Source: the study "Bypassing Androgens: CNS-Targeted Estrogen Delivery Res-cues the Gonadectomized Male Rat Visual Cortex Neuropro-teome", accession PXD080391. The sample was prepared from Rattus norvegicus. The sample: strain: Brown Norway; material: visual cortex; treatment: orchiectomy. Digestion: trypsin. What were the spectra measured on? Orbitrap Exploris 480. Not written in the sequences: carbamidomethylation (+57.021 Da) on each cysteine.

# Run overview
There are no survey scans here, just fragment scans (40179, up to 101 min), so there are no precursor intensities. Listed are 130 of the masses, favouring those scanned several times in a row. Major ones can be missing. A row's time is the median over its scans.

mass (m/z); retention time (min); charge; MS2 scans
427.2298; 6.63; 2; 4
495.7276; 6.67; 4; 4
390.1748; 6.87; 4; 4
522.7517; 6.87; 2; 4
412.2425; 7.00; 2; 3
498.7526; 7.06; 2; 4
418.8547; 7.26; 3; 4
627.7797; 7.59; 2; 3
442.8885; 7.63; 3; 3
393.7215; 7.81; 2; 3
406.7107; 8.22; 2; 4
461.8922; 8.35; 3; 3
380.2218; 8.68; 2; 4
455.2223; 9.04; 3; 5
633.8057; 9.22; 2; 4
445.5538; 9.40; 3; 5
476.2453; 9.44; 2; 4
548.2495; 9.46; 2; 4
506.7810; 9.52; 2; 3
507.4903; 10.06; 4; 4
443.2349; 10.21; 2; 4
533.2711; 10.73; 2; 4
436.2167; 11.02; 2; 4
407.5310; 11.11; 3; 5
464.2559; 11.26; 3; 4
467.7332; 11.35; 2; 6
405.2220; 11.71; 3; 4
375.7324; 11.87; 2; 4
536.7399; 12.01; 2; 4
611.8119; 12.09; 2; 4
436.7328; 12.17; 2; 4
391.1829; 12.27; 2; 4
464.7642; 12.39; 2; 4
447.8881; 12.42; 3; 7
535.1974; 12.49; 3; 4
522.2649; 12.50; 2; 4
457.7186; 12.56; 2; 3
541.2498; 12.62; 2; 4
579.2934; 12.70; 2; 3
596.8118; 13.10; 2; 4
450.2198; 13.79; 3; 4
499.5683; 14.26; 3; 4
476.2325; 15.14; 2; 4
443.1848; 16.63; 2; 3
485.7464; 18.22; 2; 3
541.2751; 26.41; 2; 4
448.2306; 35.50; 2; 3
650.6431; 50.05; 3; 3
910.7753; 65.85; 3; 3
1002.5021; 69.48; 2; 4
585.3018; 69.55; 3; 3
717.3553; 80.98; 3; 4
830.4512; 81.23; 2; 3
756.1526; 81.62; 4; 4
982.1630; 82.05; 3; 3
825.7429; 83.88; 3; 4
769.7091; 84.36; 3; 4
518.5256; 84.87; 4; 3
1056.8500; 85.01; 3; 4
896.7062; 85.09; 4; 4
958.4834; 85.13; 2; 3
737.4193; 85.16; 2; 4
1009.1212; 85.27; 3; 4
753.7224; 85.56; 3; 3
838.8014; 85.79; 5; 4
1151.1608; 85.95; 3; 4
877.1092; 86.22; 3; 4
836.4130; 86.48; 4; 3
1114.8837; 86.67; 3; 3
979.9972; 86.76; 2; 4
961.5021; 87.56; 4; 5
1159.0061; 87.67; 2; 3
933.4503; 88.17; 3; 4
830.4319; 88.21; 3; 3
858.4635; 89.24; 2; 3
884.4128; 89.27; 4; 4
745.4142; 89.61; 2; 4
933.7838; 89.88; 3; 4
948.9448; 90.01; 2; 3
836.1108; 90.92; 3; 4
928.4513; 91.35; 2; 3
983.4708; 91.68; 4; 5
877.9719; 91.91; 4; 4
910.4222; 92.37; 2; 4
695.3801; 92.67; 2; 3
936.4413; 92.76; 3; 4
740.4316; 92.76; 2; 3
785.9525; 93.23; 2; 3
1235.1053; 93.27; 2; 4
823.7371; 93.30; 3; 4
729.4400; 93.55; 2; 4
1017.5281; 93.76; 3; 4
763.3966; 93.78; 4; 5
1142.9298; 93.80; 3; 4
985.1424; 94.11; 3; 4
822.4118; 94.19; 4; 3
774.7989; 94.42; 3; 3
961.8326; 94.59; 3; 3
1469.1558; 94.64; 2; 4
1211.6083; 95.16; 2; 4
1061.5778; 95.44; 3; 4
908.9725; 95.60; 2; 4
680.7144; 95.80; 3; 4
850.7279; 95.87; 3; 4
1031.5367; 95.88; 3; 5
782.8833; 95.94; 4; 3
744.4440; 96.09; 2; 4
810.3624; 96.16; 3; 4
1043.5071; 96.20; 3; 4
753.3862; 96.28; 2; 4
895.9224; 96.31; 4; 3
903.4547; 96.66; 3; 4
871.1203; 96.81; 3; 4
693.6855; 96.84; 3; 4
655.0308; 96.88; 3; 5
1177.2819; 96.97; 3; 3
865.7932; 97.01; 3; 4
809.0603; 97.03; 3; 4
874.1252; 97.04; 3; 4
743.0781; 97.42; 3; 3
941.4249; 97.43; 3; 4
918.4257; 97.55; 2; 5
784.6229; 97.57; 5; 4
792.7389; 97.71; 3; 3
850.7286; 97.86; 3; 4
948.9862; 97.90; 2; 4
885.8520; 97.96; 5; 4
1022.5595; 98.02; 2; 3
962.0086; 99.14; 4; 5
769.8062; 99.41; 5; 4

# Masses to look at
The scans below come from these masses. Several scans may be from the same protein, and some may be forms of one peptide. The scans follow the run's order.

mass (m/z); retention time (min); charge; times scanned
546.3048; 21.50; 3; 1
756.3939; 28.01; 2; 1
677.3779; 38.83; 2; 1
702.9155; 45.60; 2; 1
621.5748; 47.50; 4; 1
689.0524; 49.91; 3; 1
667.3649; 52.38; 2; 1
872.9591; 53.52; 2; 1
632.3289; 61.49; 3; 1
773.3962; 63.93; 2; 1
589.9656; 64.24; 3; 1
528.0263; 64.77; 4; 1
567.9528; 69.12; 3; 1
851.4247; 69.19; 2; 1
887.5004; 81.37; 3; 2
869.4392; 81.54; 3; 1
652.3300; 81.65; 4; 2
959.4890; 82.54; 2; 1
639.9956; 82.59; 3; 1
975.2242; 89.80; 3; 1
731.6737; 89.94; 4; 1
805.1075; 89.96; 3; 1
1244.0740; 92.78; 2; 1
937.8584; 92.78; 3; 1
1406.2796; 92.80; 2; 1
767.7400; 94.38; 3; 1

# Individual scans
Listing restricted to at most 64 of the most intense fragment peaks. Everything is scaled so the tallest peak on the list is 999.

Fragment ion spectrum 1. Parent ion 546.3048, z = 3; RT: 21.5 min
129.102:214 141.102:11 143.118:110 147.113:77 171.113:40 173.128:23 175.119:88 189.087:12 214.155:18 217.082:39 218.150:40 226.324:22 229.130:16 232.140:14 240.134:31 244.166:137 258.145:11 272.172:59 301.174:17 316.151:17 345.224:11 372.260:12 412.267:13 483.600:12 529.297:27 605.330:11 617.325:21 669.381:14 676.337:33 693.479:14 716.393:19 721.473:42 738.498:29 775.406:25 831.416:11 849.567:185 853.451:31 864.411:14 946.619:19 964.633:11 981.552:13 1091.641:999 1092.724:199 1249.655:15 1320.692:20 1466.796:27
Candidate sequences:
- AVEKVEKHVNDAVAK - 0.99
Source protein: Succinate-semialdehyde dehydrogenase, mitochondrial (Aldh5a1, P51650)
What each peak is: 129.102 (y1-H2O) | 143.118 (a2) | 147.113 (y1) | 171.113 (b2) | 218.150 (y2) | 605.330 (y11 2+) | 617.325 (y6) | 669.381 (y12 2+) | 716.393 (y7) | 853.451 (y8) | 981.552 (y9) | 1249.655 (b11) | 1320.692 (b12) | 1466.796 (y13)

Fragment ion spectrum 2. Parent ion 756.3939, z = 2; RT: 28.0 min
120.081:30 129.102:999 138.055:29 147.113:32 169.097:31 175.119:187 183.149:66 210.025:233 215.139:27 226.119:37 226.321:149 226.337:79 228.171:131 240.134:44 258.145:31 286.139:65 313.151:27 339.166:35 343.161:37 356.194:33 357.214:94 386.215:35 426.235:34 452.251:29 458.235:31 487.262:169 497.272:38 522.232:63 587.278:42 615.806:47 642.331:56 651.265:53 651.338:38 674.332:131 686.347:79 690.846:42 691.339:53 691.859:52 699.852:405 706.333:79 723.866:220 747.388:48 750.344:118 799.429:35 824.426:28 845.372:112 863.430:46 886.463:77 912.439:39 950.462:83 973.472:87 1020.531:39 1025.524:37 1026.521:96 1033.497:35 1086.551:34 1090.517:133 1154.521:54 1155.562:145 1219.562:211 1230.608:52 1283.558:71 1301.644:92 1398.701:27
Candidate sequences:
- IPAGSLKNEDTPNR - 0.99
Source protein: Secretogranin-2 (Scg2, P10362)
What each peak is: 175.119 (y1) | 183.149 (a2) | 226.119 (internal-PAG) | 240.134 (internal-GSL-H2O) | 258.145 (internal-GSL) | 313.151 (internal-TPN) | 386.215 (y3) | 426.235 (b5) | 487.262 (y4) | 615.806 (y11 2+) | 690.846 (y13-H2O 2+) | 691.339 (y13-NH3 2+) | 699.852 (y13 2+) | 747.388 (parent-H2O 2+) | 845.372 (y7) | 973.472 (y8) | 1025.524 (b10) | 1086.551 (y9) | 1230.608 (y11) | 1301.644 (y12) | 1398.701 (y13)

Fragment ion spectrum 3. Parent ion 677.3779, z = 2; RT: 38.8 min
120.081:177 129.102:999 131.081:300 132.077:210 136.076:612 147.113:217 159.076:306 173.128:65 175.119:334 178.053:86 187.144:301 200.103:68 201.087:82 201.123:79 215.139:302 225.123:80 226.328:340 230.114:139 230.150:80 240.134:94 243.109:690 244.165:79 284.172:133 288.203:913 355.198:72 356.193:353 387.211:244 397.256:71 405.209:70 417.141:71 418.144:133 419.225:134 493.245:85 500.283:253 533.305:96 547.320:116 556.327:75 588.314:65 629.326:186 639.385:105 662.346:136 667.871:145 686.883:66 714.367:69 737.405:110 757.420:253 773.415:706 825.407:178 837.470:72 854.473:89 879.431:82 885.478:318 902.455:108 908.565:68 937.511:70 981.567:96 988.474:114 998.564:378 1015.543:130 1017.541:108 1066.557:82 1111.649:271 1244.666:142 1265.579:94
Candidate sequences:
- NQLLQKEPDLR - 0.99
Source protein: Secretogranin-2 (Scg2, P10362)
What each peak is: 175.119 (y1) | 243.109 (b2) | 288.203 (y2) | 355.198 (internal-KEP) | 356.193 (b3) | 419.225 (b7-NH3 2+) | 500.283 (y4) | 547.320 (y9-H2O 2+) | 556.327 (y9 2+) | 629.326 (y5) | 757.420 (y6) | 854.473 (b7) | 885.478 (y7) | 998.564 (y8) | 1066.557 (b9) | 1111.649 (y9)
Probable second peptide in the scan: TIQAHDVGGYYYEKTER/3 at m/z 677.33, with 215.139 (b2) | 405.209 (y3) | 533.305 (y4) | 662.346 (y5) | 825.407 (y6) | 879.431 (b9) | 988.474 (y7) | 1265.579 (y10)

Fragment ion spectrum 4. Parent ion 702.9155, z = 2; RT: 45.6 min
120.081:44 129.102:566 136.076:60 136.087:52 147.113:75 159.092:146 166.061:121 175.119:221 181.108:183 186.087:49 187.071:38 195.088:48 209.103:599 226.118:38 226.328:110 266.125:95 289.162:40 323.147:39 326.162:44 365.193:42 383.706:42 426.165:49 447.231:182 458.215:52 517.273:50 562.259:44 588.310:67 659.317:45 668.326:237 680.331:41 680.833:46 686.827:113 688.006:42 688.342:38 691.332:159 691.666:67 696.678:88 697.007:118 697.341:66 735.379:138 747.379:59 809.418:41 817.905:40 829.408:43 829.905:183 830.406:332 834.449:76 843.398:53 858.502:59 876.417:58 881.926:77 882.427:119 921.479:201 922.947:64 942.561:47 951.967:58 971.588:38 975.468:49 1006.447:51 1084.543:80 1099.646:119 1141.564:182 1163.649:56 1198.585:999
Candidate sequences:
- KLQLLMRM[+15.9949]ISR - 0.50
- KLQLLM[+15.9949]RMISR - 0.40
Source protein: DEP domain-containing protein 1A (Depdc1, A6HWU4)
What each peak is (top candidate): 175.119 (y1) | 809.418 (y6) | 858.502 (y7-CH4SO) | 971.588 (y8-CH4SO) | 1099.646 (y9-CH4SO) | 1163.649 (y9)

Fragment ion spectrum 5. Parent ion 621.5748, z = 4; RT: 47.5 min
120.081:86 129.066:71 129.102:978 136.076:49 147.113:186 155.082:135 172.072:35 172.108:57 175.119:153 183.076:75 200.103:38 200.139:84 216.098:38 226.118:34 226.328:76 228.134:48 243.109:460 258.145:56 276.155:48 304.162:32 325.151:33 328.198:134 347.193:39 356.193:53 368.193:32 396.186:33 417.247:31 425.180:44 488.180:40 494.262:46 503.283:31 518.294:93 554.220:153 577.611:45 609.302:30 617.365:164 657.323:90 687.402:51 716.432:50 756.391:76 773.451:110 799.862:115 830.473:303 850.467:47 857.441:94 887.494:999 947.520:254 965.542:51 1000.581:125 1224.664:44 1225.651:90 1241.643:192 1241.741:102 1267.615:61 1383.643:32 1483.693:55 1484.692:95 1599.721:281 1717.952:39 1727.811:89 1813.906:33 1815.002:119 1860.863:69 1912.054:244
Candidate sequences:
- QAENEPPSALKENKPYALNLEK - 0.90
Source protein: Secretogranin-2 (Scg2, P10362)
What each peak is: 129.102 (y1-H2O) | 136.076 (Imm-Y) | 147.113 (y1) | 172.108 (a2) | 183.076 (b2-NH3) | 200.103 (b2) | 258.145 (y2-H2O) | 276.155 (y2) | 425.180 (b4-H2O) | 503.283 (y4) | 554.220 (b5-H2O) | 687.402 (y6) | 850.467 (y7) | 947.520 (y8) | 1717.952 (y15) | 1815.002 (y16) | 1912.054 (y17)
Probable second peptide in the scan: AGNLGGGVVTIER/2 at m/z 621.84, with 129.066 (b2) | 175.119 (y1) | 243.109 (b3) | 304.162 (y2) | 356.193 (b4) | 417.247 (y3) | 518.294 (y4) | 617.365 (y5) | 716.432 (y6) | 773.451 (y7) | 830.473 (y8) | 887.494 (y9) | 1000.581 (y10)

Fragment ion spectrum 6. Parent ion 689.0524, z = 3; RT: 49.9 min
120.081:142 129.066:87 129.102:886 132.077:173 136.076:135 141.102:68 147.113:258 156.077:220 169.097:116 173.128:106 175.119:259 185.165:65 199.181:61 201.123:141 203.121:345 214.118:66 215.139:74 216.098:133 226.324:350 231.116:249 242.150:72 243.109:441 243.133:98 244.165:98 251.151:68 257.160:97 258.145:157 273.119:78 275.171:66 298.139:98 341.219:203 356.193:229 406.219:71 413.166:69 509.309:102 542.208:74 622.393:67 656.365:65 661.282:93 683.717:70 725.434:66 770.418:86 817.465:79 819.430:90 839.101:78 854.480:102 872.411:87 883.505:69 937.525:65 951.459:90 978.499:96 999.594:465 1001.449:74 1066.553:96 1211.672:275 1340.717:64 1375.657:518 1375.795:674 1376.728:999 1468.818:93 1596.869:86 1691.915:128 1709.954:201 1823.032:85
Against scan 3, the neutral mass is about 711.39 Da heavier. The peaks in common include scan 3's b2, b3, b7 and b9. Moved by the same mass: that scan's y2 to 999.594 (y8 here), y4 to 1211.672 (y10 here), y5 to 1340.717 (y11 here), y6 to 1468.818 (y12 here), y7 to 1596.869 (y13 here).
Candidate sequences:
- NQLLQKEPDLRLENVQK - 0.99
Source protein: Secretogranin-2 (Scg2, P10362)
What each peak is: 129.102 (y1-H2O) | 147.113 (y1) | 243.109 (b2) | 257.160 (y2-H2O) | 258.145 (y2-NH3) | 275.171 (y2) | 356.193 (b3) | 725.434 (b6) | 854.480 (b7) | 999.594 (y8) | 1066.553 (b9) | 1211.672 (y10) | 1340.717 (y11) | 1468.818 (y12) | 1596.869 (y13) | 1691.915 (b14) | 1709.954 (y14) | 1823.032 (y15)

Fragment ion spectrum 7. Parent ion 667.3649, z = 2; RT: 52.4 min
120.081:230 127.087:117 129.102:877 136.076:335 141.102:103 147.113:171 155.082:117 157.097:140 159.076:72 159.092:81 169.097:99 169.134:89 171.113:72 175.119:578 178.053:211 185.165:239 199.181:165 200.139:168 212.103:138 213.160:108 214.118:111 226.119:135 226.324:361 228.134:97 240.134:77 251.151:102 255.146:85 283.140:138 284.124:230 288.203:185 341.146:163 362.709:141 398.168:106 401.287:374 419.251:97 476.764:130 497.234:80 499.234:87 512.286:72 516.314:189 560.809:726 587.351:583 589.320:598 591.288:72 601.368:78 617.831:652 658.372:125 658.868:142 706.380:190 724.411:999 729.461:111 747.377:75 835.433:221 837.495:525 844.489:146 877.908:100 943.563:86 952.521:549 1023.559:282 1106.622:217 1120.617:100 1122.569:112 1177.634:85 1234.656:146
Candidate sequences:
- VGGPADLHADLLR - 0.99
Source protein: Succinate-semialdehyde dehydrogenase, mitochondrial (Aldh5a1, P51650)
What each peak is: 127.087 (internal-GP-CO) | 129.102 (a2) | 141.102 (internal-PA-CO) | 155.082 (internal-GP) | 157.097 (b2) | 169.097 (internal-PA) | 175.119 (y1) | 212.103 (internal-GGP) | 214.118 (b3) | 226.119 (internal-GPA) | 251.151 (internal-LH) | 283.140 (internal-GGPA) | 284.124 (internal-PAD) | 288.203 (y2) | 341.146 (internal-GPAD) | 362.709 (y6 2+) | 401.287 (y3) | 419.251 (y7 2+) | 476.764 (y8 2+) | 497.234 (b6) | 512.286 (y9 2+) | 516.314 (y4) | 560.809 (y10 2+) | 587.351 (y5) | 589.320 (y11 2+) | 617.831 (y12 2+) | 724.411 (y6) | 747.377 (b8) | 837.495 (y7) | 952.521 (y8) | 1023.559 (y9) | 1120.617 (y10) | 1177.634 (y11) | 1234.656 (y12)

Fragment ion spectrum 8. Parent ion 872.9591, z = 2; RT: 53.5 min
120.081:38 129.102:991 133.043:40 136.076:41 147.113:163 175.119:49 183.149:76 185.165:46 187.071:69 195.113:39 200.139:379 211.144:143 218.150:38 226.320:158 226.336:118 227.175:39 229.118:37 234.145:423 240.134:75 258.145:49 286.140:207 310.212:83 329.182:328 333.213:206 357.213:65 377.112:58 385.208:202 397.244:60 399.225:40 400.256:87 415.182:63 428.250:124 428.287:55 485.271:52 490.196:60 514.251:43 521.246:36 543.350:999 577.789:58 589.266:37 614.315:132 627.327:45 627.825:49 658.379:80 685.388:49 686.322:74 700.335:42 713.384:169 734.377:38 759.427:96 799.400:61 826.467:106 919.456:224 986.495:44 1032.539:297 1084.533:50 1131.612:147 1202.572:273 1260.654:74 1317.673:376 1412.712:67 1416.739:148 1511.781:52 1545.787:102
Candidate sequences:
- AKEVGEVLCTDPLVSK - 0.99
Source protein: Succinate-semialdehyde dehydrogenase, mitochondrial (Aldh5a1, P51650)
What each peak is: 129.102 (y1-H2O) | 133.043 (Imm-C(cam)) | 147.113 (y1) | 183.149 (internal-PL-CO) | 187.071 (internal-GE) | 200.139 (b2) | 211.144 (internal-PL) | 229.118 (internal-EV) | 234.145 (y2) | 240.134 (internal-KE-H2O) | 258.145 (internal-KE) | 286.140 (internal-EVG) | 310.212 (internal-PLV) | 329.182 (b3) | 333.213 (y3) | 357.213 (internal-KEV) | 377.112 (internal-CTD) | 385.208 (internal-VGEV) | 397.244 (internal-PLVS) | 399.225 (internal-GEVL) | 400.256 (a4) | 415.182 (internal-EVGE) | 428.250 (b4) | 428.287 (y4-H2O) | 485.271 (b5) | 490.196 (internal-LCTD) | 543.350 (y5) | 614.315 (b6) | 658.379 (y6) | 685.388 (a7) | 713.384 (b7) | 759.427 (y7) | 826.467 (b8) | 919.456 (y8) | 986.495 (b9) | 1032.539 (y9) | 1131.612 (y10) | 1202.572 (b11) | 1260.654 (y11) | 1317.673 (y12) | 1412.712 (b13) | 1416.739 (y13) | 1511.781 (b14) | 1545.787 (y14)

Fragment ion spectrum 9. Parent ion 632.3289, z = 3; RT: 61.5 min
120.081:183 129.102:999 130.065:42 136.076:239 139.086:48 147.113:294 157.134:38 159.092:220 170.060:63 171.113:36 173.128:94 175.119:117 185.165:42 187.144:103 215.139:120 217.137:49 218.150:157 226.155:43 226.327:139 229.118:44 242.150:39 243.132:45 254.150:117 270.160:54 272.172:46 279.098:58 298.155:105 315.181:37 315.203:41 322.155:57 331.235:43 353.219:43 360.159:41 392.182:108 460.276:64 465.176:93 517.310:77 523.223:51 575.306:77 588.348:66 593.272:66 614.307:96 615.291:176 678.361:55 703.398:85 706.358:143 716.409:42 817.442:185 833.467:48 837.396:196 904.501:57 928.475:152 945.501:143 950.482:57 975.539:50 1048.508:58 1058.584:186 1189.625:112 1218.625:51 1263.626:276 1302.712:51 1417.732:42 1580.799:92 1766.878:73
Candidate sequences:
- KWYDLMIQNKDELAK - 0.99
Source protein: Succinate-semialdehyde dehydrogenase, mitochondrial (Aldh5a1, P51650)
What each peak is: 129.102 (y1-H2O) | 136.076 (Imm-Y) | 147.113 (y1) | 159.092 (Imm-W) | 215.139 (internal-EL-CO) | 218.150 (y2) | 229.118 (internal-DL) | 242.150 (internal-IQ) | 243.132 (internal-EL) | 279.098 (internal-YD) | 298.155 (b2-NH3) | 315.181 (b2) | 331.235 (y3) | 360.159 (internal-DLM) | 392.182 (internal-YDL) | 460.276 (y4) | 465.176 (internal-WYD) | 523.223 (internal-YDLM) | 575.306 (y5) | 593.272 (b4) | 678.361 (a5) | 703.398 (y6) | 706.358 (b5) | 817.442 (y7) | 837.396 (b6) | 928.475 (y8-NH3) | 945.501 (y8) | 950.482 (b7) | 1058.584 (y9) | 1189.625 (y10) | 1302.712 (y11) | 1417.732 (y12) | 1580.799 (y13) | 1766.878 (y14)

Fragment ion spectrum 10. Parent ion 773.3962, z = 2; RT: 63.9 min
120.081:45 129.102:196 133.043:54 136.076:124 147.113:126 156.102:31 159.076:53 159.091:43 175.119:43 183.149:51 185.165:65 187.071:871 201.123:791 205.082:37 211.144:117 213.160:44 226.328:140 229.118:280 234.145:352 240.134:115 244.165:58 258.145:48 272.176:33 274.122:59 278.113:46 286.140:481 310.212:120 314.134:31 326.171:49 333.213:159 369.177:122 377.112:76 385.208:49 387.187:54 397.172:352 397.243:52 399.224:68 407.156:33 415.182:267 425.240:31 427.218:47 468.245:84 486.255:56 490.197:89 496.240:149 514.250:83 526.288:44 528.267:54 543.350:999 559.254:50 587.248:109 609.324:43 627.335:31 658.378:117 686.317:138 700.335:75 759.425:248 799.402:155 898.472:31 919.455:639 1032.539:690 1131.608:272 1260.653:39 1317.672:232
Compared with scan 8, this peptide measures about 199.13 Da lighter. Recurring here: scan 8's y5, y6, y7, y8, y9, y10, y11 and y12. Shifted by that mass: scan 8's b4 to 229.118 (b2 here), b5 to 286.140 (b3 here), b6 to 415.182 (b4 here), b7 to 514.250 (b5 here), b8 to 627.335 (b6 here).
Candidate sequences:
- EVGEVLCTDPLVSK - 0.99
Source protein: Succinate-semialdehyde dehydrogenase, mitochondrial (Aldh5a1, P51650)
What each peak is: 129.102 (y1-H2O) | 133.043 (Imm-C(cam)) | 147.113 (y1) | 159.076 (internal-GE-CO) | 183.149 (internal-PL-CO) | 185.165 (internal-VL-CO) | 187.071 (internal-GE) | 201.123 (a2) | 211.144 (internal-PL) | 213.160 (internal-VL) | 229.118 (b2) | 234.145 (y2) | 258.145 (a3) | 274.122 (internal-LC) | 286.140 (b3) | 310.212 (internal-PLV) | 314.134 (internal-TDP) | 326.171 (internal-DPL) | 333.213 (y3) | 377.112 (internal-CTD) | 385.208 (internal-VGEV) | 387.187 (a4) | 397.172 (b4-H2O) | 397.243 (internal-PLVS) | 399.224 (internal-GEVL) | 415.182 (b4) | 425.240 (internal-DPLV) | 427.218 (internal-TDPL) | 486.255 (a5) | 490.197 (internal-LCTD) | 496.240 (b5-H2O) | 514.250 (b5) | 543.350 (y5) | 609.324 (b6-H2O) | 627.335 (b6) | 658.378 (y6) | 759.425 (y7) | 919.455 (y8) | 1032.539 (y9) | 1131.608 (y10) | 1260.653 (y11) | 1317.672 (y12)

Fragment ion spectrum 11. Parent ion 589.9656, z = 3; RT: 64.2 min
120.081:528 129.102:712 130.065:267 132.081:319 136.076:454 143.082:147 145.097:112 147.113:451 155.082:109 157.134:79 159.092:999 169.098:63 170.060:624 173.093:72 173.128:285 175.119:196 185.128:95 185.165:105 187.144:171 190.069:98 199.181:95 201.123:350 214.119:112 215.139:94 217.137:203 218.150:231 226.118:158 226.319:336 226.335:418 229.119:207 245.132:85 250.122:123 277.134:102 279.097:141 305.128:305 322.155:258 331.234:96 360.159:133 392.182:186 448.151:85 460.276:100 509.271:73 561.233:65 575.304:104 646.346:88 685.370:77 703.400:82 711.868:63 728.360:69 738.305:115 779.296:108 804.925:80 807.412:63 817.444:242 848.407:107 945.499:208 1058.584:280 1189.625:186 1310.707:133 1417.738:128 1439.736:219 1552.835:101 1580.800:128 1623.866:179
Candidate sequences:
- WYDLMIQNKDELAK with an M+1 precursor - 0.99
Source protein: Succinate-semialdehyde dehydrogenase, mitochondrial (Aldh5a1, P51650)
What each peak is: 129.102 (y1-H2O) | 136.076 (Imm-Y) | 147.113 (y1) | 159.092 (Imm-W) | 201.123 (y2-NH3) | 218.150 (y2) | 322.155 (a2) | 331.234 (y3) | 360.159 (internal-DLM) | 392.182 (internal-YDL) | 460.276 (y4) | 575.304 (y5) | 703.400 (y6) | 817.444 (y7) | 945.499 (y8) | 1058.584 (y9) | 1189.625 (y10) | 1417.738 (y12) | 1580.800 (y13)

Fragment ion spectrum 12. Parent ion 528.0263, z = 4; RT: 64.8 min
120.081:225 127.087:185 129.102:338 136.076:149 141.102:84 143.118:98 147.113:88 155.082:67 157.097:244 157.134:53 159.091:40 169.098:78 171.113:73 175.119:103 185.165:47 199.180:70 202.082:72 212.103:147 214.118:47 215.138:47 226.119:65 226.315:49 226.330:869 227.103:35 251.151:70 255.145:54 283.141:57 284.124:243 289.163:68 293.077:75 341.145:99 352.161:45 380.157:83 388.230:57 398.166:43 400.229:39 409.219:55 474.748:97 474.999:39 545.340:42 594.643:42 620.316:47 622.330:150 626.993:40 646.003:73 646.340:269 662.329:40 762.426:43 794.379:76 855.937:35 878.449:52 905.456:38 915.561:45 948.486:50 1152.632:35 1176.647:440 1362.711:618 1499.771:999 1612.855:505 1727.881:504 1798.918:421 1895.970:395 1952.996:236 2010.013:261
Against scan 7, the neutral mass is about 775.36 Da heavier. Shared peaks include scan 7's b2, b3 and y1. Moved by the same mass: that scan's y3 to 1176.647 (y11 here), y5 to 1362.711 (y13 here), y6 to 1499.771 (y14 here), y7 to 1612.855 (y15 here), y8 to 1727.881 (y16 here).
Candidate sequences:
- VGGPADLHADLLRGDSFVGGR - 0.99
Source protein: Succinate-semialdehyde dehydrogenase, mitochondrial (Aldh5a1, P51650)
What each peak is: 120.081 (Imm-F) | 127.087 (internal-GP-CO) | 129.102 (a2) | 141.102 (internal-PA-CO) | 155.082 (internal-GP) | 157.097 (b2) | 169.098 (internal-PA) | 175.119 (y1) | 212.103 (internal-GGP) | 214.118 (b3) | 226.119 (internal-GPA) | 251.151 (internal-LH) | 283.141 (internal-GGPA) | 284.124 (internal-PAD) | 289.163 (y3) | 341.145 (internal-GPAD) | 388.230 (y4) | 474.748 (y18 4+) | 474.999 (y18 4+ 13C) | 622.330 (y6) | 646.340 (y12 2+) | 794.379 (y8) | 855.937 (y16-NH3 2+) | 948.486 (y18 2+) | 1176.647 (y11) | 1362.711 (y13) | 1499.771 (y14) | 1612.855 (y15) | 1727.881 (y16) | 1798.918 (y17) | 1895.970 (y18) | 1952.996 (y19) | 2010.013 (y20)

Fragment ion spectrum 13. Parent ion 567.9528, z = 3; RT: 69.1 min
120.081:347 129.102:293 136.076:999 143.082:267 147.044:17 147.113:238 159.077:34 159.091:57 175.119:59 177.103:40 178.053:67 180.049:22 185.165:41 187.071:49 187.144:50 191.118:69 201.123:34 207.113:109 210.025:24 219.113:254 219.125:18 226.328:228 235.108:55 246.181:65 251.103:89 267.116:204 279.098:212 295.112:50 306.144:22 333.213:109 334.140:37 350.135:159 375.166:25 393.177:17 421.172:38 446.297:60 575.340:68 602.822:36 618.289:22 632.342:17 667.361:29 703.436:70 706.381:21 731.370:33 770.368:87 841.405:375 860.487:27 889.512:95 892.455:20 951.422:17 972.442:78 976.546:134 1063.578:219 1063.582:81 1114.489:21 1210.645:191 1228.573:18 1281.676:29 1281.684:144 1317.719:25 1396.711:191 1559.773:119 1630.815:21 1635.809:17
Candidate sequences:
- AAYDAFSSWKEISVK - 0.99
Source protein: Succinate-semialdehyde dehydrogenase, mitochondrial (Aldh5a1, P51650)
What each peak is: 120.081 (Imm-F) | 129.102 (y1-H2O) | 136.076 (Imm-Y) | 143.082 (b2) | 147.113 (y1) | 159.077 (internal-DA-CO) | 159.091 (Imm-W) | 187.071 (internal-DA) | 191.118 (internal-AF-CO) | 201.123 (internal-IS) | 207.113 (internal-AY-CO) | 219.113 (internal-AF) | 235.108 (internal-AY) | 246.181 (y2) | 251.103 (internal-YD-CO) | 279.098 (internal-YD) | 306.144 (b3) | 333.213 (y3) | 334.140 (internal-DAF) | 350.135 (internal-AYD) | 393.177 (a4) | 421.172 (b4) | 446.297 (y4) | 575.340 (y5) | 632.342 (y11-H2O 2+) | 703.436 (y6) | 889.512 (y7) | 976.546 (y8) | 1063.578 (y9) | 1210.645 (y10) | 1281.684 (y11) | 1396.711 (y12) | 1559.773 (y13) | 1630.815 (y14)

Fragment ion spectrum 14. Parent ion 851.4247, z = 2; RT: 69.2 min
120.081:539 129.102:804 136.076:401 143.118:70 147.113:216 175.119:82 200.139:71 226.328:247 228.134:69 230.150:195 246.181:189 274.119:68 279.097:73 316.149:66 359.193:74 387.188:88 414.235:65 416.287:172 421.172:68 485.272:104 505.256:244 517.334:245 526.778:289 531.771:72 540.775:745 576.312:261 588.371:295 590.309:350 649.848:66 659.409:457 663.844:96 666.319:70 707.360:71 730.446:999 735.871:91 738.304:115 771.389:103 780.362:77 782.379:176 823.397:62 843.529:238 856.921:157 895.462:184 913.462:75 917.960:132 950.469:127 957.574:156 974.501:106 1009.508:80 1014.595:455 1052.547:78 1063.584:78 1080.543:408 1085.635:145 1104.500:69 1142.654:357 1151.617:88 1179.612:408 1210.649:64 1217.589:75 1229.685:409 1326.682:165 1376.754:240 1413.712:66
The same neutral mass as scan 13, at another charge and at about the same time. The peaks in common include scan 13's b4, y1, y2, y9 and y10.
Candidate sequences:
- AAYDAFSSWKEISVK - 0.90
Source protein: Succinate-semialdehyde dehydrogenase, mitochondrial (Aldh5a1, P51650)
What each peak is: 120.081 (Imm-F) | 129.102 (y1-H2O) | 136.076 (Imm-Y) | 147.113 (y1) | 246.181 (y2) | 421.172 (b4) | 771.389 (y13-H2O 2+) | 1063.584 (y9) | 1210.649 (y10)

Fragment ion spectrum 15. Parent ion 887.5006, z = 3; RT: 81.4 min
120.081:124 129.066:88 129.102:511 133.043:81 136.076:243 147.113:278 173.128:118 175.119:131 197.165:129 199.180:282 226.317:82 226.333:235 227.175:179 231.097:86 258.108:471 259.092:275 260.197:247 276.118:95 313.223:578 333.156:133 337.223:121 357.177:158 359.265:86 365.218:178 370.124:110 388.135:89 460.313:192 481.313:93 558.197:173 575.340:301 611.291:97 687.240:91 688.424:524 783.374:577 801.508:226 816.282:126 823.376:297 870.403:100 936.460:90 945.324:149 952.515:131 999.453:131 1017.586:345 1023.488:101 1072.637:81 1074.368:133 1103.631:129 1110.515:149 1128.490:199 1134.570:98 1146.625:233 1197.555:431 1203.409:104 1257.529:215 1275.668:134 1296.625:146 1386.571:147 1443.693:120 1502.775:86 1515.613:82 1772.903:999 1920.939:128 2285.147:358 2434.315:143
Candidate sequences:
- ILTGGADKNVVVFDKSTEQILATLK - 0.60
Source protein: Pre-mRNA-processing factor 19 (Prpf19, Q9JMJ4), if the peptide is right
What each peak is: 120.081 (Imm-F) | 129.102 (y1-H2O) | 147.113 (y1) | 199.180 (a2) | 227.175 (b2) | 260.197 (y2) | 575.340 (b12-H2O 2+) | 952.515 (b10-NH3) | 1103.631 (y10) | 2434.315 (y23)
Probable second peptide in the scan: KAIPAGCGDEEEEEEESILDTVLK/3 at m/z 887.75, with 313.223 (b3) | 359.265 (y3) | 460.313 (y4) | 481.313 (b5) | 688.424 (y6) | 801.508 (y7) | 999.453 (b10) | 1017.586 (y9) | 1146.625 (y10) | 1275.668 (y11)

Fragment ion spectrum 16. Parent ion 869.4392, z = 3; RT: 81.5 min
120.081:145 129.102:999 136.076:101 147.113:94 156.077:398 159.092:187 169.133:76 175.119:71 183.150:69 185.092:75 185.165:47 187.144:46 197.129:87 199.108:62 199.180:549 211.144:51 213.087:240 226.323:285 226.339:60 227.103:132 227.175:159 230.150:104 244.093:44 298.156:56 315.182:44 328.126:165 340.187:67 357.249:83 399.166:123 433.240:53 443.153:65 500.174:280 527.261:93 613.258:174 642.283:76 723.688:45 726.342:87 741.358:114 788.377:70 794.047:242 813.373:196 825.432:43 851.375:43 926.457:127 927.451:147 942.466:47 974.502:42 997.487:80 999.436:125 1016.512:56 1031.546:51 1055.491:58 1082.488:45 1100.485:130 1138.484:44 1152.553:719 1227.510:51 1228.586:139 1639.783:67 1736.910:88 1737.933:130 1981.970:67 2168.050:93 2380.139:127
Candidate sequences:
- LLPDWKDVEETKPELSLLGDGDH - 0.99
Source protein: Isoamyl acetate-hydrolyzing esterase 1 homolog (Iah1, Q711G3)
What each peak is: 156.077 (y1) | 159.092 (Imm-W) | 183.150 (internal-LP-CO) | 185.092 (internal-PD-CO) | 199.108 (internal-PE-CO) | 199.180 (a2) | 211.144 (internal-LP) | 213.087 (internal-PD) | 227.103 (internal-PE) | 227.175 (b2) | 230.150 (internal-TK) | 315.182 (internal-WK) | 328.126 (y3) | 340.187 (internal-PEL) | 399.166 (internal-PDW) | 443.153 (y4) | 500.174 (y5) | 527.261 (internal-PDWK) | 613.258 (y6) | 726.342 (y7) | 741.358 (internal-PDWKDV) | 794.047 (y21 3+) | 813.373 (y8) | 926.457 (y9) | 927.451 (y17 2+) | 1055.491 (y10) | 1152.553 (y11) | 1639.783 (y15) | 1981.970 (y18) | 2168.050 (y19) | 2380.139 (y21)

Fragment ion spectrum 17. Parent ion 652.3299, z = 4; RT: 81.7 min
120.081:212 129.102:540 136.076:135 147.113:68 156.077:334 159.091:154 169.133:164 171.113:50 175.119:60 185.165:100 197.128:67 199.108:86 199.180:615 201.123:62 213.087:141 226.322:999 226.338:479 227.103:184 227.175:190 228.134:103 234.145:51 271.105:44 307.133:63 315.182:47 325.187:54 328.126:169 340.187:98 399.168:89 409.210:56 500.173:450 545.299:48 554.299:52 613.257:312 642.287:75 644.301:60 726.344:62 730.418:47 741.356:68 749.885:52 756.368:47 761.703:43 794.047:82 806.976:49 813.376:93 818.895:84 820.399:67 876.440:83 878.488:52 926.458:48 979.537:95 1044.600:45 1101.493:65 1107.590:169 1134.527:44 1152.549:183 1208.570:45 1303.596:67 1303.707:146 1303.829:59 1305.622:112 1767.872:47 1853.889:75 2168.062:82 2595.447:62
The same neutral mass as scan 16, in a different charge state and at about the same time. The peaks in common include scan 16's y5, y6, y7, y8, y9, y11, y19 and y21 3+.
Candidate sequences:
- LLPDWKDVEETKPELSLLGDGDH - 0.99
Source protein: Isoamyl acetate-hydrolyzing esterase 1 homolog (Iah1, Q711G3)
What each peak is: 156.077 (y1) | 159.091 (Imm-W) | 199.180 (a2) | 227.175 (b2) | 271.105 (y2) | 307.133 (y6 2+) | 328.126 (y3) | 340.187 (internal-PEL) | 399.168 (internal-PDW) | 500.173 (y5) | 613.257 (y6) | 642.287 (internal-PDWKD) | 726.344 (y7) | 741.356 (internal-PDWKDV) | 761.703 (y20 3+) | 794.047 (y21 3+) | 813.376 (y8) | 820.399 (y15 2+) | 926.458 (y9) | 1134.527 (y11-H2O) | 1152.549 (y11) | 1208.570 (b10-NH3) | 1853.889 (y17) | 2168.062 (y19)

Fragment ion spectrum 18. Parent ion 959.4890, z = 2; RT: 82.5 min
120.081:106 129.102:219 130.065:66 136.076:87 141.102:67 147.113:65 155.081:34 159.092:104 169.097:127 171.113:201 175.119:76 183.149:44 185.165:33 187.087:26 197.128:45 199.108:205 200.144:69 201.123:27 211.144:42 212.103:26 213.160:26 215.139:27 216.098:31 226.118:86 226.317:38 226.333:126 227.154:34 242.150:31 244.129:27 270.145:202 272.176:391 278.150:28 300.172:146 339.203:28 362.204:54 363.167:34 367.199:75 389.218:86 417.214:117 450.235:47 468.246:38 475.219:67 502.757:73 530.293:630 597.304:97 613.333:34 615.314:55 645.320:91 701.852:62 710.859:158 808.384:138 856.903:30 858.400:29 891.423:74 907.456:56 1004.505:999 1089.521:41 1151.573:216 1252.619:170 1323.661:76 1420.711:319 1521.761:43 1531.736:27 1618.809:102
Candidate sequences:
- WLPTPATFPVYDPASGAK - 0.99
Source protein: Succinate-semialdehyde dehydrogenase, mitochondrial (Aldh5a1, P51650)
What each peak is: 120.081 (Imm-F) | 129.102 (y1-H2O) | 136.076 (Imm-Y) | 141.102 (internal-PA-CO) | 147.113 (y1) | 159.092 (Imm-W) | 169.097 (internal-PA) | 171.113 (internal-PT-CO) | 183.149 (internal-LP-CO) | 197.128 (internal-PV) | 199.108 (internal-PT) | 201.123 (y2-NH3) | 211.144 (internal-LP) | 216.098 (internal-ASG) | 270.145 (internal-TPA) | 272.176 (a2) | 300.172 (b2) | 362.204 (y4) | 367.199 (internal-PTPA) | 417.214 (internal-PATF) | 468.246 (internal-PTPAT) | 475.219 (internal-PVYD) | 502.757 (y10 2+) | 530.293 (y6) | 613.333 (internal-PATFPV) | 615.314 (internal-PTPATF) | 645.320 (y7) | 701.852 (y14-H2O 2+) | 710.859 (y14 2+) | 808.384 (y8) | 907.456 (y9) | 1004.505 (y10) | 1151.573 (y11) | 1252.619 (y12) | 1323.661 (y13) | 1420.711 (y14) | 1521.761 (y15) | 1618.809 (y16)

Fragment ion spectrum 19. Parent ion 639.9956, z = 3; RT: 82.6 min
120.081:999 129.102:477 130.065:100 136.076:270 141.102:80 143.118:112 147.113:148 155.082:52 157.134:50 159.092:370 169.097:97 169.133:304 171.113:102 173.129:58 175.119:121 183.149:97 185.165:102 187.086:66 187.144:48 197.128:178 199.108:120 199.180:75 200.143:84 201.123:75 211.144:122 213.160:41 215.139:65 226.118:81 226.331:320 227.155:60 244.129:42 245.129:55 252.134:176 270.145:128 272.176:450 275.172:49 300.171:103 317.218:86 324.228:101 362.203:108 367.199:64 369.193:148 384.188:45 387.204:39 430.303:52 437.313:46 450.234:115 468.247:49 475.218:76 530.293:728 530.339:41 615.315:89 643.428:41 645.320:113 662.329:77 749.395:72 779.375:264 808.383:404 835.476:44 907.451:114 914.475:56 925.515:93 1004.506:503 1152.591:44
Same neutral mass as scan 18, in a different charge state and at about the same time. The peaks in common include that scan's b2, y1, y4, y6, y7, y8, y9 and y10.
Candidate sequences:
- WLPTPATFPVYDPASGAK - 0.99
Source protein: Succinate-semialdehyde dehydrogenase, mitochondrial (Aldh5a1, P51650)
What each peak is: 120.081 (Imm-F) | 129.102 (y1-H2O) | 136.076 (Imm-Y) | 141.102 (internal-PA-CO) | 147.113 (y1) | 159.092 (Imm-W) | 169.097 (internal-PA) | 169.133 (internal-PV-CO) | 171.113 (internal-PT-CO) | 183.149 (internal-LP-CO) | 197.128 (internal-PV) | 199.108 (internal-PT) | 201.123 (y2-NH3) | 211.144 (internal-LP) | 245.129 (internal-FP) | 252.134 (internal-TPA-H2O) | 270.145 (internal-TPA) | 272.176 (a2) | 275.172 (y3) | 300.171 (b2) | 362.203 (y4) | 367.199 (internal-PTPA) | 384.188 (internal-PASGA) | 468.247 (internal-PTPAT) | 475.218 (internal-PVYD) | 530.293 (y6) | 615.315 (internal-PTPATF) | 645.320 (y7) | 662.329 (y13 2+) | 749.395 (b7-H2O) | 808.383 (y8) | 907.451 (y9) | 914.475 (b8) | 1004.506 (y10)

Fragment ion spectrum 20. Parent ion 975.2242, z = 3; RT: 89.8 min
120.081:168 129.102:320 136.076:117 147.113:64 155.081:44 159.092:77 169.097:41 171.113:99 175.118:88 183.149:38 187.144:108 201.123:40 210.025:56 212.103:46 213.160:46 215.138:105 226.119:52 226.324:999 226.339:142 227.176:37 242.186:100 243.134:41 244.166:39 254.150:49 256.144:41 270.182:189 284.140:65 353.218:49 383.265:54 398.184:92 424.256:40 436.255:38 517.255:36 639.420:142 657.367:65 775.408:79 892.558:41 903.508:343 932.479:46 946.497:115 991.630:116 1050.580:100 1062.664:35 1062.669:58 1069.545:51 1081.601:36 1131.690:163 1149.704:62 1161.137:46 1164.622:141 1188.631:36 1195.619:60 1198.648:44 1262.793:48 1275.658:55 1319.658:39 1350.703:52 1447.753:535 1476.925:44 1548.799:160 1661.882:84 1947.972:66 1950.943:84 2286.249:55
Candidate sequences:
- GLVLKQPVGVASIITPWNFPSAMITRK - 0.99
Source protein: Succinate-semialdehyde dehydrogenase, mitochondrial (Aldh5a1, P51650)
What each peak is: 120.081 (Imm-F) | 129.102 (y1-H2O) | 147.113 (y1) | 159.092 (Imm-W) | 171.113 (b2) | 187.144 (internal-IT-CO) | 201.123 (internal-SI) | 213.160 (internal-LV) | 215.138 (internal-IT) | 226.119 (internal-QP) | 227.176 (internal-II) | 242.186 (a3) | 254.150 (internal-PVG) | 256.144 (internal-PW-CO) | 270.182 (b3) | 284.140 (internal-PW) | 353.218 (internal-PVGV) | 383.265 (b4) | 398.184 (internal-PWN) | 424.256 (internal-PVGVA) | 639.420 (b6) | 892.558 (b9) | 903.508 (y8) | 991.630 (b10) | 1050.580 (y9) | 1062.669 (b11) | 1131.690 (b12-H2O) | 1149.704 (b12) | 1164.622 (y10) | 1198.648 (y22-NH3 2+) | 1262.793 (b13) | 1350.703 (y11) | 1447.753 (y12) | 1476.925 (b15) | 1548.799 (y13) | 1661.882 (y14)

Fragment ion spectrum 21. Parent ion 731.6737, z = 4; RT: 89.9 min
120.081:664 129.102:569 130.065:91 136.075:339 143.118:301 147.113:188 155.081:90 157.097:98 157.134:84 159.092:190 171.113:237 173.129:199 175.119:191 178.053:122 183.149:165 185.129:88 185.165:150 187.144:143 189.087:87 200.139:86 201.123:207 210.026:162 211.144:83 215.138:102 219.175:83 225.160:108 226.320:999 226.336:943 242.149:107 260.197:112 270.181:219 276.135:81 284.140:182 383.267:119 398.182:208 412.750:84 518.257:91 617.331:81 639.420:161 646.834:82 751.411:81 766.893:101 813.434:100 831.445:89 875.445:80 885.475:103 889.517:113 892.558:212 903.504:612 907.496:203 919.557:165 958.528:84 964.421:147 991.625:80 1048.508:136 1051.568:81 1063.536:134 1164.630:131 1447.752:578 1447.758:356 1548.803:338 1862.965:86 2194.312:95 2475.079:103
Same neutral mass as scan 20, at another charge and at about the same time. The peaks in common include that scan's b6, b9, b10, y1, y8, y10, y12 and y13.
Candidate sequences:
- GLVLKQPVGVASIITPWNFPSAMITRK - 0.90
Source protein: Succinate-semialdehyde dehydrogenase, mitochondrial (Aldh5a1, P51650)
What each peak is: 120.081 (Imm-F) | 129.102 (y1-H2O) | 143.118 (a2) | 147.113 (y1) | 159.092 (Imm-W) | 171.113 (b2) | 270.181 (b3) | 383.267 (b4) | 398.182 (internal-PWN) | 639.420 (b6) | 831.445 (y14 2+) | 892.558 (b9) | 903.504 (y8) | 991.625 (b10) | 1164.630 (y10) | 1447.752 (y12) | 1548.803 (y13)

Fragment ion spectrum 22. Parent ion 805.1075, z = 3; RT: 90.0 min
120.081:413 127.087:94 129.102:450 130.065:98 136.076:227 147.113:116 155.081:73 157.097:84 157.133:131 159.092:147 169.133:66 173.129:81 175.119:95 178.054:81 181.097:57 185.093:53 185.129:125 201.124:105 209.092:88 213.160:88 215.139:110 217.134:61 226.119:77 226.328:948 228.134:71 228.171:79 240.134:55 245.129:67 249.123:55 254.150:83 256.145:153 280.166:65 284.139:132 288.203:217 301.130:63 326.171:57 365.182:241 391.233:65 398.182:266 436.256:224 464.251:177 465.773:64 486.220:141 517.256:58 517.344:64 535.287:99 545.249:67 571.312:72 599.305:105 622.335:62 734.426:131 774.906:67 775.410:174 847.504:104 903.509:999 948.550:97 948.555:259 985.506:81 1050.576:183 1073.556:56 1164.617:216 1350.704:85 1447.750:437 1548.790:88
Against scan 20, this peptide measures about 510.35 Da lighter. The peaks in common include scan 20's y1, y8, y9, y10, y11, y12 and y13.
Candidate sequences:
- QPVGVASIITPWNFPSAMITRK - 0.90
Source protein: Succinate-semialdehyde dehydrogenase, mitochondrial (Aldh5a1, P51650)
What each peak is: 120.081 (Imm-F) | 129.102 (y1-H2O) | 147.113 (y1) | 159.092 (Imm-W) | 209.092 (b2-NH3) | 226.119 (b2) | 228.134 (internal-GVA) | 254.150 (internal-PVG) | 365.182 (b4-NH3) | 398.182 (internal-PWN) | 464.251 (b5-NH3) | 517.344 (y4) | 535.287 (b6-NH3) | 545.249 (internal-PWNF) | 734.426 (b8-H2O) | 774.906 (y13 2+) | 847.504 (b9-H2O) | 903.509 (y8) | 948.550 (b10-H2O) | 1050.576 (y9) | 1164.617 (y10) | 1350.704 (y11) | 1447.750 (y12) | 1548.790 (y13)

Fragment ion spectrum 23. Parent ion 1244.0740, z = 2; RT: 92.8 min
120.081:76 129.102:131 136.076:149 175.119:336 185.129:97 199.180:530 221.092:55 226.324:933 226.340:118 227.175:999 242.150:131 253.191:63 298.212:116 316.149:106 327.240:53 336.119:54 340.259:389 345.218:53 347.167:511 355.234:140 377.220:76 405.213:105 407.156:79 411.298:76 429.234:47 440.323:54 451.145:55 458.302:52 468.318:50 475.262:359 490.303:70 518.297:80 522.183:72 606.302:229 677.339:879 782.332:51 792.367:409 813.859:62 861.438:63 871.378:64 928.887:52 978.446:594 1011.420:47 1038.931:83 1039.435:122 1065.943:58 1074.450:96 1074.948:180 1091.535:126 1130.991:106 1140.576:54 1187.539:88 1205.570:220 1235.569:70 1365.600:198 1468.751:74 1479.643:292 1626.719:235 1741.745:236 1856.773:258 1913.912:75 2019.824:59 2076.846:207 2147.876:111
Candidate sequences:
- LLLAGYDDFNCNIWDAMKGDR - 0.99
Source protein: Guanine nucleotide-binding protein G(I)/G(S)/G(T) subunit beta-2 (Gnb2, P54313)
What each peak is: 120.081 (Imm-F) | 136.076 (Imm-Y) | 175.119 (y1) | 185.129 (internal-LA) | 199.180 (a2) | 221.092 (internal-GY) | 227.175 (b2) | 242.150 (internal-LAG) | 298.212 (internal-LLA) | 336.119 (internal-GYD) | 340.259 (b3) | 347.167 (y3) | 355.234 (internal-LLAG) | 405.213 (internal-LAGY) | 407.156 (internal-AGYD) | 411.298 (b4) | 440.323 (a5) | 451.145 (internal-GYDD) | 468.318 (b5) | 475.262 (y4) | 606.302 (y5) | 677.339 (y6) | 792.367 (y7) | 813.859 (y13 2+) | 861.438 (b8) | 871.378 (y14 2+) | 928.887 (y15 2+) | 978.446 (y8) | 1038.931 (y17 2+) | 1039.435 (y17 2+ 13C) | 1065.943 (y18-NH3 2+) | 1074.450 (y18 2+) | 1074.948 (y18 2+ 13C) | 1091.535 (y9) | 1130.991 (y19 2+) | 1187.539 (y20 2+) | 1205.570 (y10) | 1235.569 (parent-NH3 2+) | 1365.600 (y11) | 1479.643 (y12) | 1626.719 (y13) | 1741.745 (y14) | 1856.773 (y15) | 2019.824 (y16) | 2076.846 (y17) | 2147.876 (y18)

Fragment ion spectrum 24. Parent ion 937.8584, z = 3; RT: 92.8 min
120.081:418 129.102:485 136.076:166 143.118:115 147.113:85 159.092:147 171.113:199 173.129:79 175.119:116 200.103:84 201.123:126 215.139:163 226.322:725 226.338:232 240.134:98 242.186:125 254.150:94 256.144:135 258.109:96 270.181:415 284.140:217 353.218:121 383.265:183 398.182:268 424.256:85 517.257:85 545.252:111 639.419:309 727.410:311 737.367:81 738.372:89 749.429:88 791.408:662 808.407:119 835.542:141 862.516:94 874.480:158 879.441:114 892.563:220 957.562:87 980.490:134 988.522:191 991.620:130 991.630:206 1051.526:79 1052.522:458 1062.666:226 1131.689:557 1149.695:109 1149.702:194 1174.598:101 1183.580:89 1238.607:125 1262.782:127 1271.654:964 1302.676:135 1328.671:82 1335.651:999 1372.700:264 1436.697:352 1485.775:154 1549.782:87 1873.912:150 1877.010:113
Compared with scan 20, the neutral mass is about 112.10 Da lighter. Shared peaks include scan 20's b3, b4, b6, b9, b10, b11, b12 and b13. Shifted by that mass: scan 20's y8 to 791.408 (y7 here), y10 to 1052.522 (y9 here), y11 to 1238.607 (y10 here), y12 to 1335.651 (y11 here), y13 to 1436.697 (y12 here).
Candidate sequences:
- GLVLKQPVGVASIITPWNFPSAM[+15.9949]ITR - 0.99
Source protein: Succinate-semialdehyde dehydrogenase, mitochondrial (Aldh5a1, P51650)
What each peak is: 120.081 (Imm-F) | 143.118 (a2) | 159.092 (Imm-W) | 171.113 (b2) | 173.129 (internal-SI-CO) | 175.119 (y1) | 201.123 (internal-SI) | 215.139 (internal-IT) | 242.186 (a3) | 254.150 (internal-PVG) | 256.144 (internal-PW-CO) | 270.181 (b3) | 284.140 (internal-PW) | 353.218 (internal-PVGV) | 383.265 (b4) | 398.182 (internal-PWN) | 424.256 (internal-PVGVA) | 545.252 (internal-PWNF) | 639.419 (b6) | 727.410 (y7-CH4SO) | 791.408 (y7) | 835.542 (b8) | 874.480 (y8-CH4SO) | 892.563 (b9) | 988.522 (y9-CH4SO) | 991.630 (b10) | 1052.522 (y9) | 1062.666 (b11) | 1131.689 (b12-H2O) | 1149.702 (b12) | 1174.598 (y10-CH4SO) | 1238.607 (y10) | 1262.782 (b13) | 1271.654 (y11-CH4SO) | 1335.651 (y11) | 1372.700 (y12-CH4SO) | 1436.697 (y12) | 1549.782 (y13)
Probable second peptide in the scan: EKLCYVALDFEQEMATAASSSSLEK/3 at m/z 936.44, with 147.113 (y1) | 737.367 (y7) | 808.407 (y8) | 879.441 (y9) | 980.490 (y10) | 1051.526 (y11)

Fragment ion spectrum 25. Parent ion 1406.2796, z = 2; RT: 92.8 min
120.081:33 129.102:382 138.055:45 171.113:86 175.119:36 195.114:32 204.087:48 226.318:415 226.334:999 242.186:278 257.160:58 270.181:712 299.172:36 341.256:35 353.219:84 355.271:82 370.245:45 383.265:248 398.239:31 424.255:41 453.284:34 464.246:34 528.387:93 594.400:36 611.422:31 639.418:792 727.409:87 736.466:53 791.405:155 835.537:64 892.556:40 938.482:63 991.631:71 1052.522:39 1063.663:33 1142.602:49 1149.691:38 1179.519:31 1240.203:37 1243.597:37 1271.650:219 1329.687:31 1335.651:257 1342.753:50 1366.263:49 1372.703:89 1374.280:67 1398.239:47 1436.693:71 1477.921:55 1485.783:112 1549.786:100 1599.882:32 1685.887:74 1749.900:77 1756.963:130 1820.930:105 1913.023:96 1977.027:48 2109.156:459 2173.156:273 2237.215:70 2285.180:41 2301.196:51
The same neutral mass as scan 24, at another charge and at about the same time. The peaks in common include that scan's b10, b12, y1, y7, y9, y11, y12 and y13.
Candidate sequences:
- GLVLKQPVGVASIITPWNFPSAM[+15.9949]ITR - 0.99
Source protein: Succinate-semialdehyde dehydrogenase, mitochondrial (Aldh5a1, P51650)
What each peak is: 120.081 (Imm-F) | 171.113 (b2) | 175.119 (y1) | 242.186 (a3) | 257.160 (internal-KQ) | 270.181 (b3) | 341.256 (internal-VLK) | 353.219 (internal-PVGV) | 355.271 (a4) | 370.245 (internal-LKQ) | 383.265 (b4) | 424.255 (internal-PVGVA) | 453.284 (internal-KQPV) | 611.422 (a6) | 639.418 (b6) | 727.409 (y7-CH4SO) | 736.466 (b7) | 791.405 (y7) | 835.537 (b8) | 892.556 (b9) | 938.482 (y8) | 991.631 (b10) | 1052.522 (y9) | 1142.602 (y21-NH3 2+) | 1149.691 (b12) | 1271.650 (y11-CH4SO) | 1335.651 (y11) | 1372.703 (y12-CH4SO) | 1374.280 (parent-CH4SO 2+) | 1436.693 (y12) | 1485.783 (y13-CH4SO) | 1549.786 (y13) | 1749.900 (y15) | 1820.930 (y16) | 1913.023 (y18-CH4SO) | 1977.027 (y18) | 2109.156 (y20-CH4SO) | 2173.156 (y20) | 2237.215 (y21-CH4SO) | 2301.196 (y21)

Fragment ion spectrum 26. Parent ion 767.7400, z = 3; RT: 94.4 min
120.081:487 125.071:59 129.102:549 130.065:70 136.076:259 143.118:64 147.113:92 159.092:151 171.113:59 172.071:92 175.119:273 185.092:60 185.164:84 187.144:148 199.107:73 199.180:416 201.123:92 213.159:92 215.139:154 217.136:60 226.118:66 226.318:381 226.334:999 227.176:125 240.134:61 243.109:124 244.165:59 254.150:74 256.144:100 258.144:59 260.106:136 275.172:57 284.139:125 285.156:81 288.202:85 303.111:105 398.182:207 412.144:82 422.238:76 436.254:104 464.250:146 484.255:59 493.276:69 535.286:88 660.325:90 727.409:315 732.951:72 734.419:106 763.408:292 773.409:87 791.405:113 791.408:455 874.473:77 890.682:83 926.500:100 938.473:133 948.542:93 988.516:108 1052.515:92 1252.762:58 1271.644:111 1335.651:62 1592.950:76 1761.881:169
Compared with scan 25, this peptide measures about 510.35 Da lighter. Recurring here: scan 25's y1, y7, y8, y9 and y11. Moved by the same mass: scan 25's b7 to 226.118 (b2 here).
Candidate sequences:
- QPVGVASIITPWNFPSAM[+15.9949]ITR - 0.90
Source protein: Succinate-semialdehyde dehydrogenase, mitochondrial (Aldh5a1, P51650)
What each peak is: 120.081 (Imm-F) | 159.092 (Imm-W) | 175.119 (y1) | 226.118 (b2) | 240.134 (internal-VAS-H2O) | 254.150 (internal-PVG) | 258.144 (internal-VAS) | 398.182 (internal-PWN) | 464.250 (b5-NH3) | 535.286 (b6-NH3) | 727.409 (y7-CH4SO) | 734.419 (b8-H2O) | 791.408 (y7) | 874.473 (y8-CH4SO) | 938.473 (y8) | 948.542 (b10-H2O) | 988.516 (y9-CH4SO) | 1052.515 (y9) | 1271.644 (y11-CH4SO) | 1335.651 (y11)

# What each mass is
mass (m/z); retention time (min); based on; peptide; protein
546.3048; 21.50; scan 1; AVEKVEKHVNDAVAK; Aldh5a1
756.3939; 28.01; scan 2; IPAGSLKNEDTPNR; Scg2
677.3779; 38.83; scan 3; NQLLQKEPDLR; Scg2
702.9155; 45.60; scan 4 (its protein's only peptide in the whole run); KLQLLMRM[+15.9949]ISR (site uncertain); Depdc1 (rests on one peptide)
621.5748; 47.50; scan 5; QAENEPPSALKENKPYALNLEK; Scg2
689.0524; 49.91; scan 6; NQLLQKEPDLRLENVQK; Scg2
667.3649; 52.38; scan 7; VGGPADLHADLLR; Aldh5a1
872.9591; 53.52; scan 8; AKEVGEVLCTDPLVSK; Aldh5a1
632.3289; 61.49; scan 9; KWYDLMIQNKDELAK; Aldh5a1
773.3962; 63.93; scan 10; EVGEVLCTDPLVSK; Aldh5a1
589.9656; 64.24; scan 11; WYDLMIQNKDELAK with an M+1 precursor; Aldh5a1
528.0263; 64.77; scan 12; VGGPADLHADLLRGDSFVGGR; Aldh5a1
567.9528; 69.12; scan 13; AAYDAFSSWKEISVK; Aldh5a1
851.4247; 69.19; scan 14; AAYDAFSSWKEISVK; Aldh5a1
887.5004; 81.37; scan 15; ILTGGADKNVVVFDKSTEQILATLK (uncertain); Prpf19, if the peptide is right
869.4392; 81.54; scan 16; LLPDWKDVEETKPELSLLGDGDH; Iah1
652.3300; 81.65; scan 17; LLPDWKDVEETKPELSLLGDGDH; Iah1
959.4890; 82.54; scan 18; WLPTPATFPVYDPASGAK; Aldh5a1
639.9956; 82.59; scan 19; WLPTPATFPVYDPASGAK; Aldh5a1
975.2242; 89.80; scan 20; GLVLKQPVGVASIITPWNFPSAMITRK; Aldh5a1
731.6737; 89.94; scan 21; GLVLKQPVGVASIITPWNFPSAMITRK; Aldh5a1
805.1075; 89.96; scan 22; QPVGVASIITPWNFPSAMITRK; Aldh5a1
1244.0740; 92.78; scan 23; LLLAGYDDFNCNIWDAMKGDR; Gnb2
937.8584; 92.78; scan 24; GLVLKQPVGVASIITPWNFPSAM[+15.9949]ITR; Aldh5a1
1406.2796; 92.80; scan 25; GLVLKQPVGVASIITPWNFPSAM[+15.9949]ITR; Aldh5a1
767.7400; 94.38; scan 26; QPVGVASIITPWNFPSAM[+15.9949]ITR; Aldh5a1

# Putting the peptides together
- Scans 1, 7, 8, 9, 10, 11, 12, 13, 14, 18, 19, 20, 21, 22, 24, 25 and 26: 13 peptides of Succinate-semialdehyde dehydrogenase, mitochondrial (Aldh5a1, P51650). These scans cover residues 36-74, 92-106, 114-128, 176-202, 252-267 and 376-390 of its 523 residues.
- Scans 2, 3, 5 and 6: 4 peptides of Secretogranin-2 (Scg2, P10362). These scans cover residues 33-49, 122-143 and 571-584 of its 619 residues.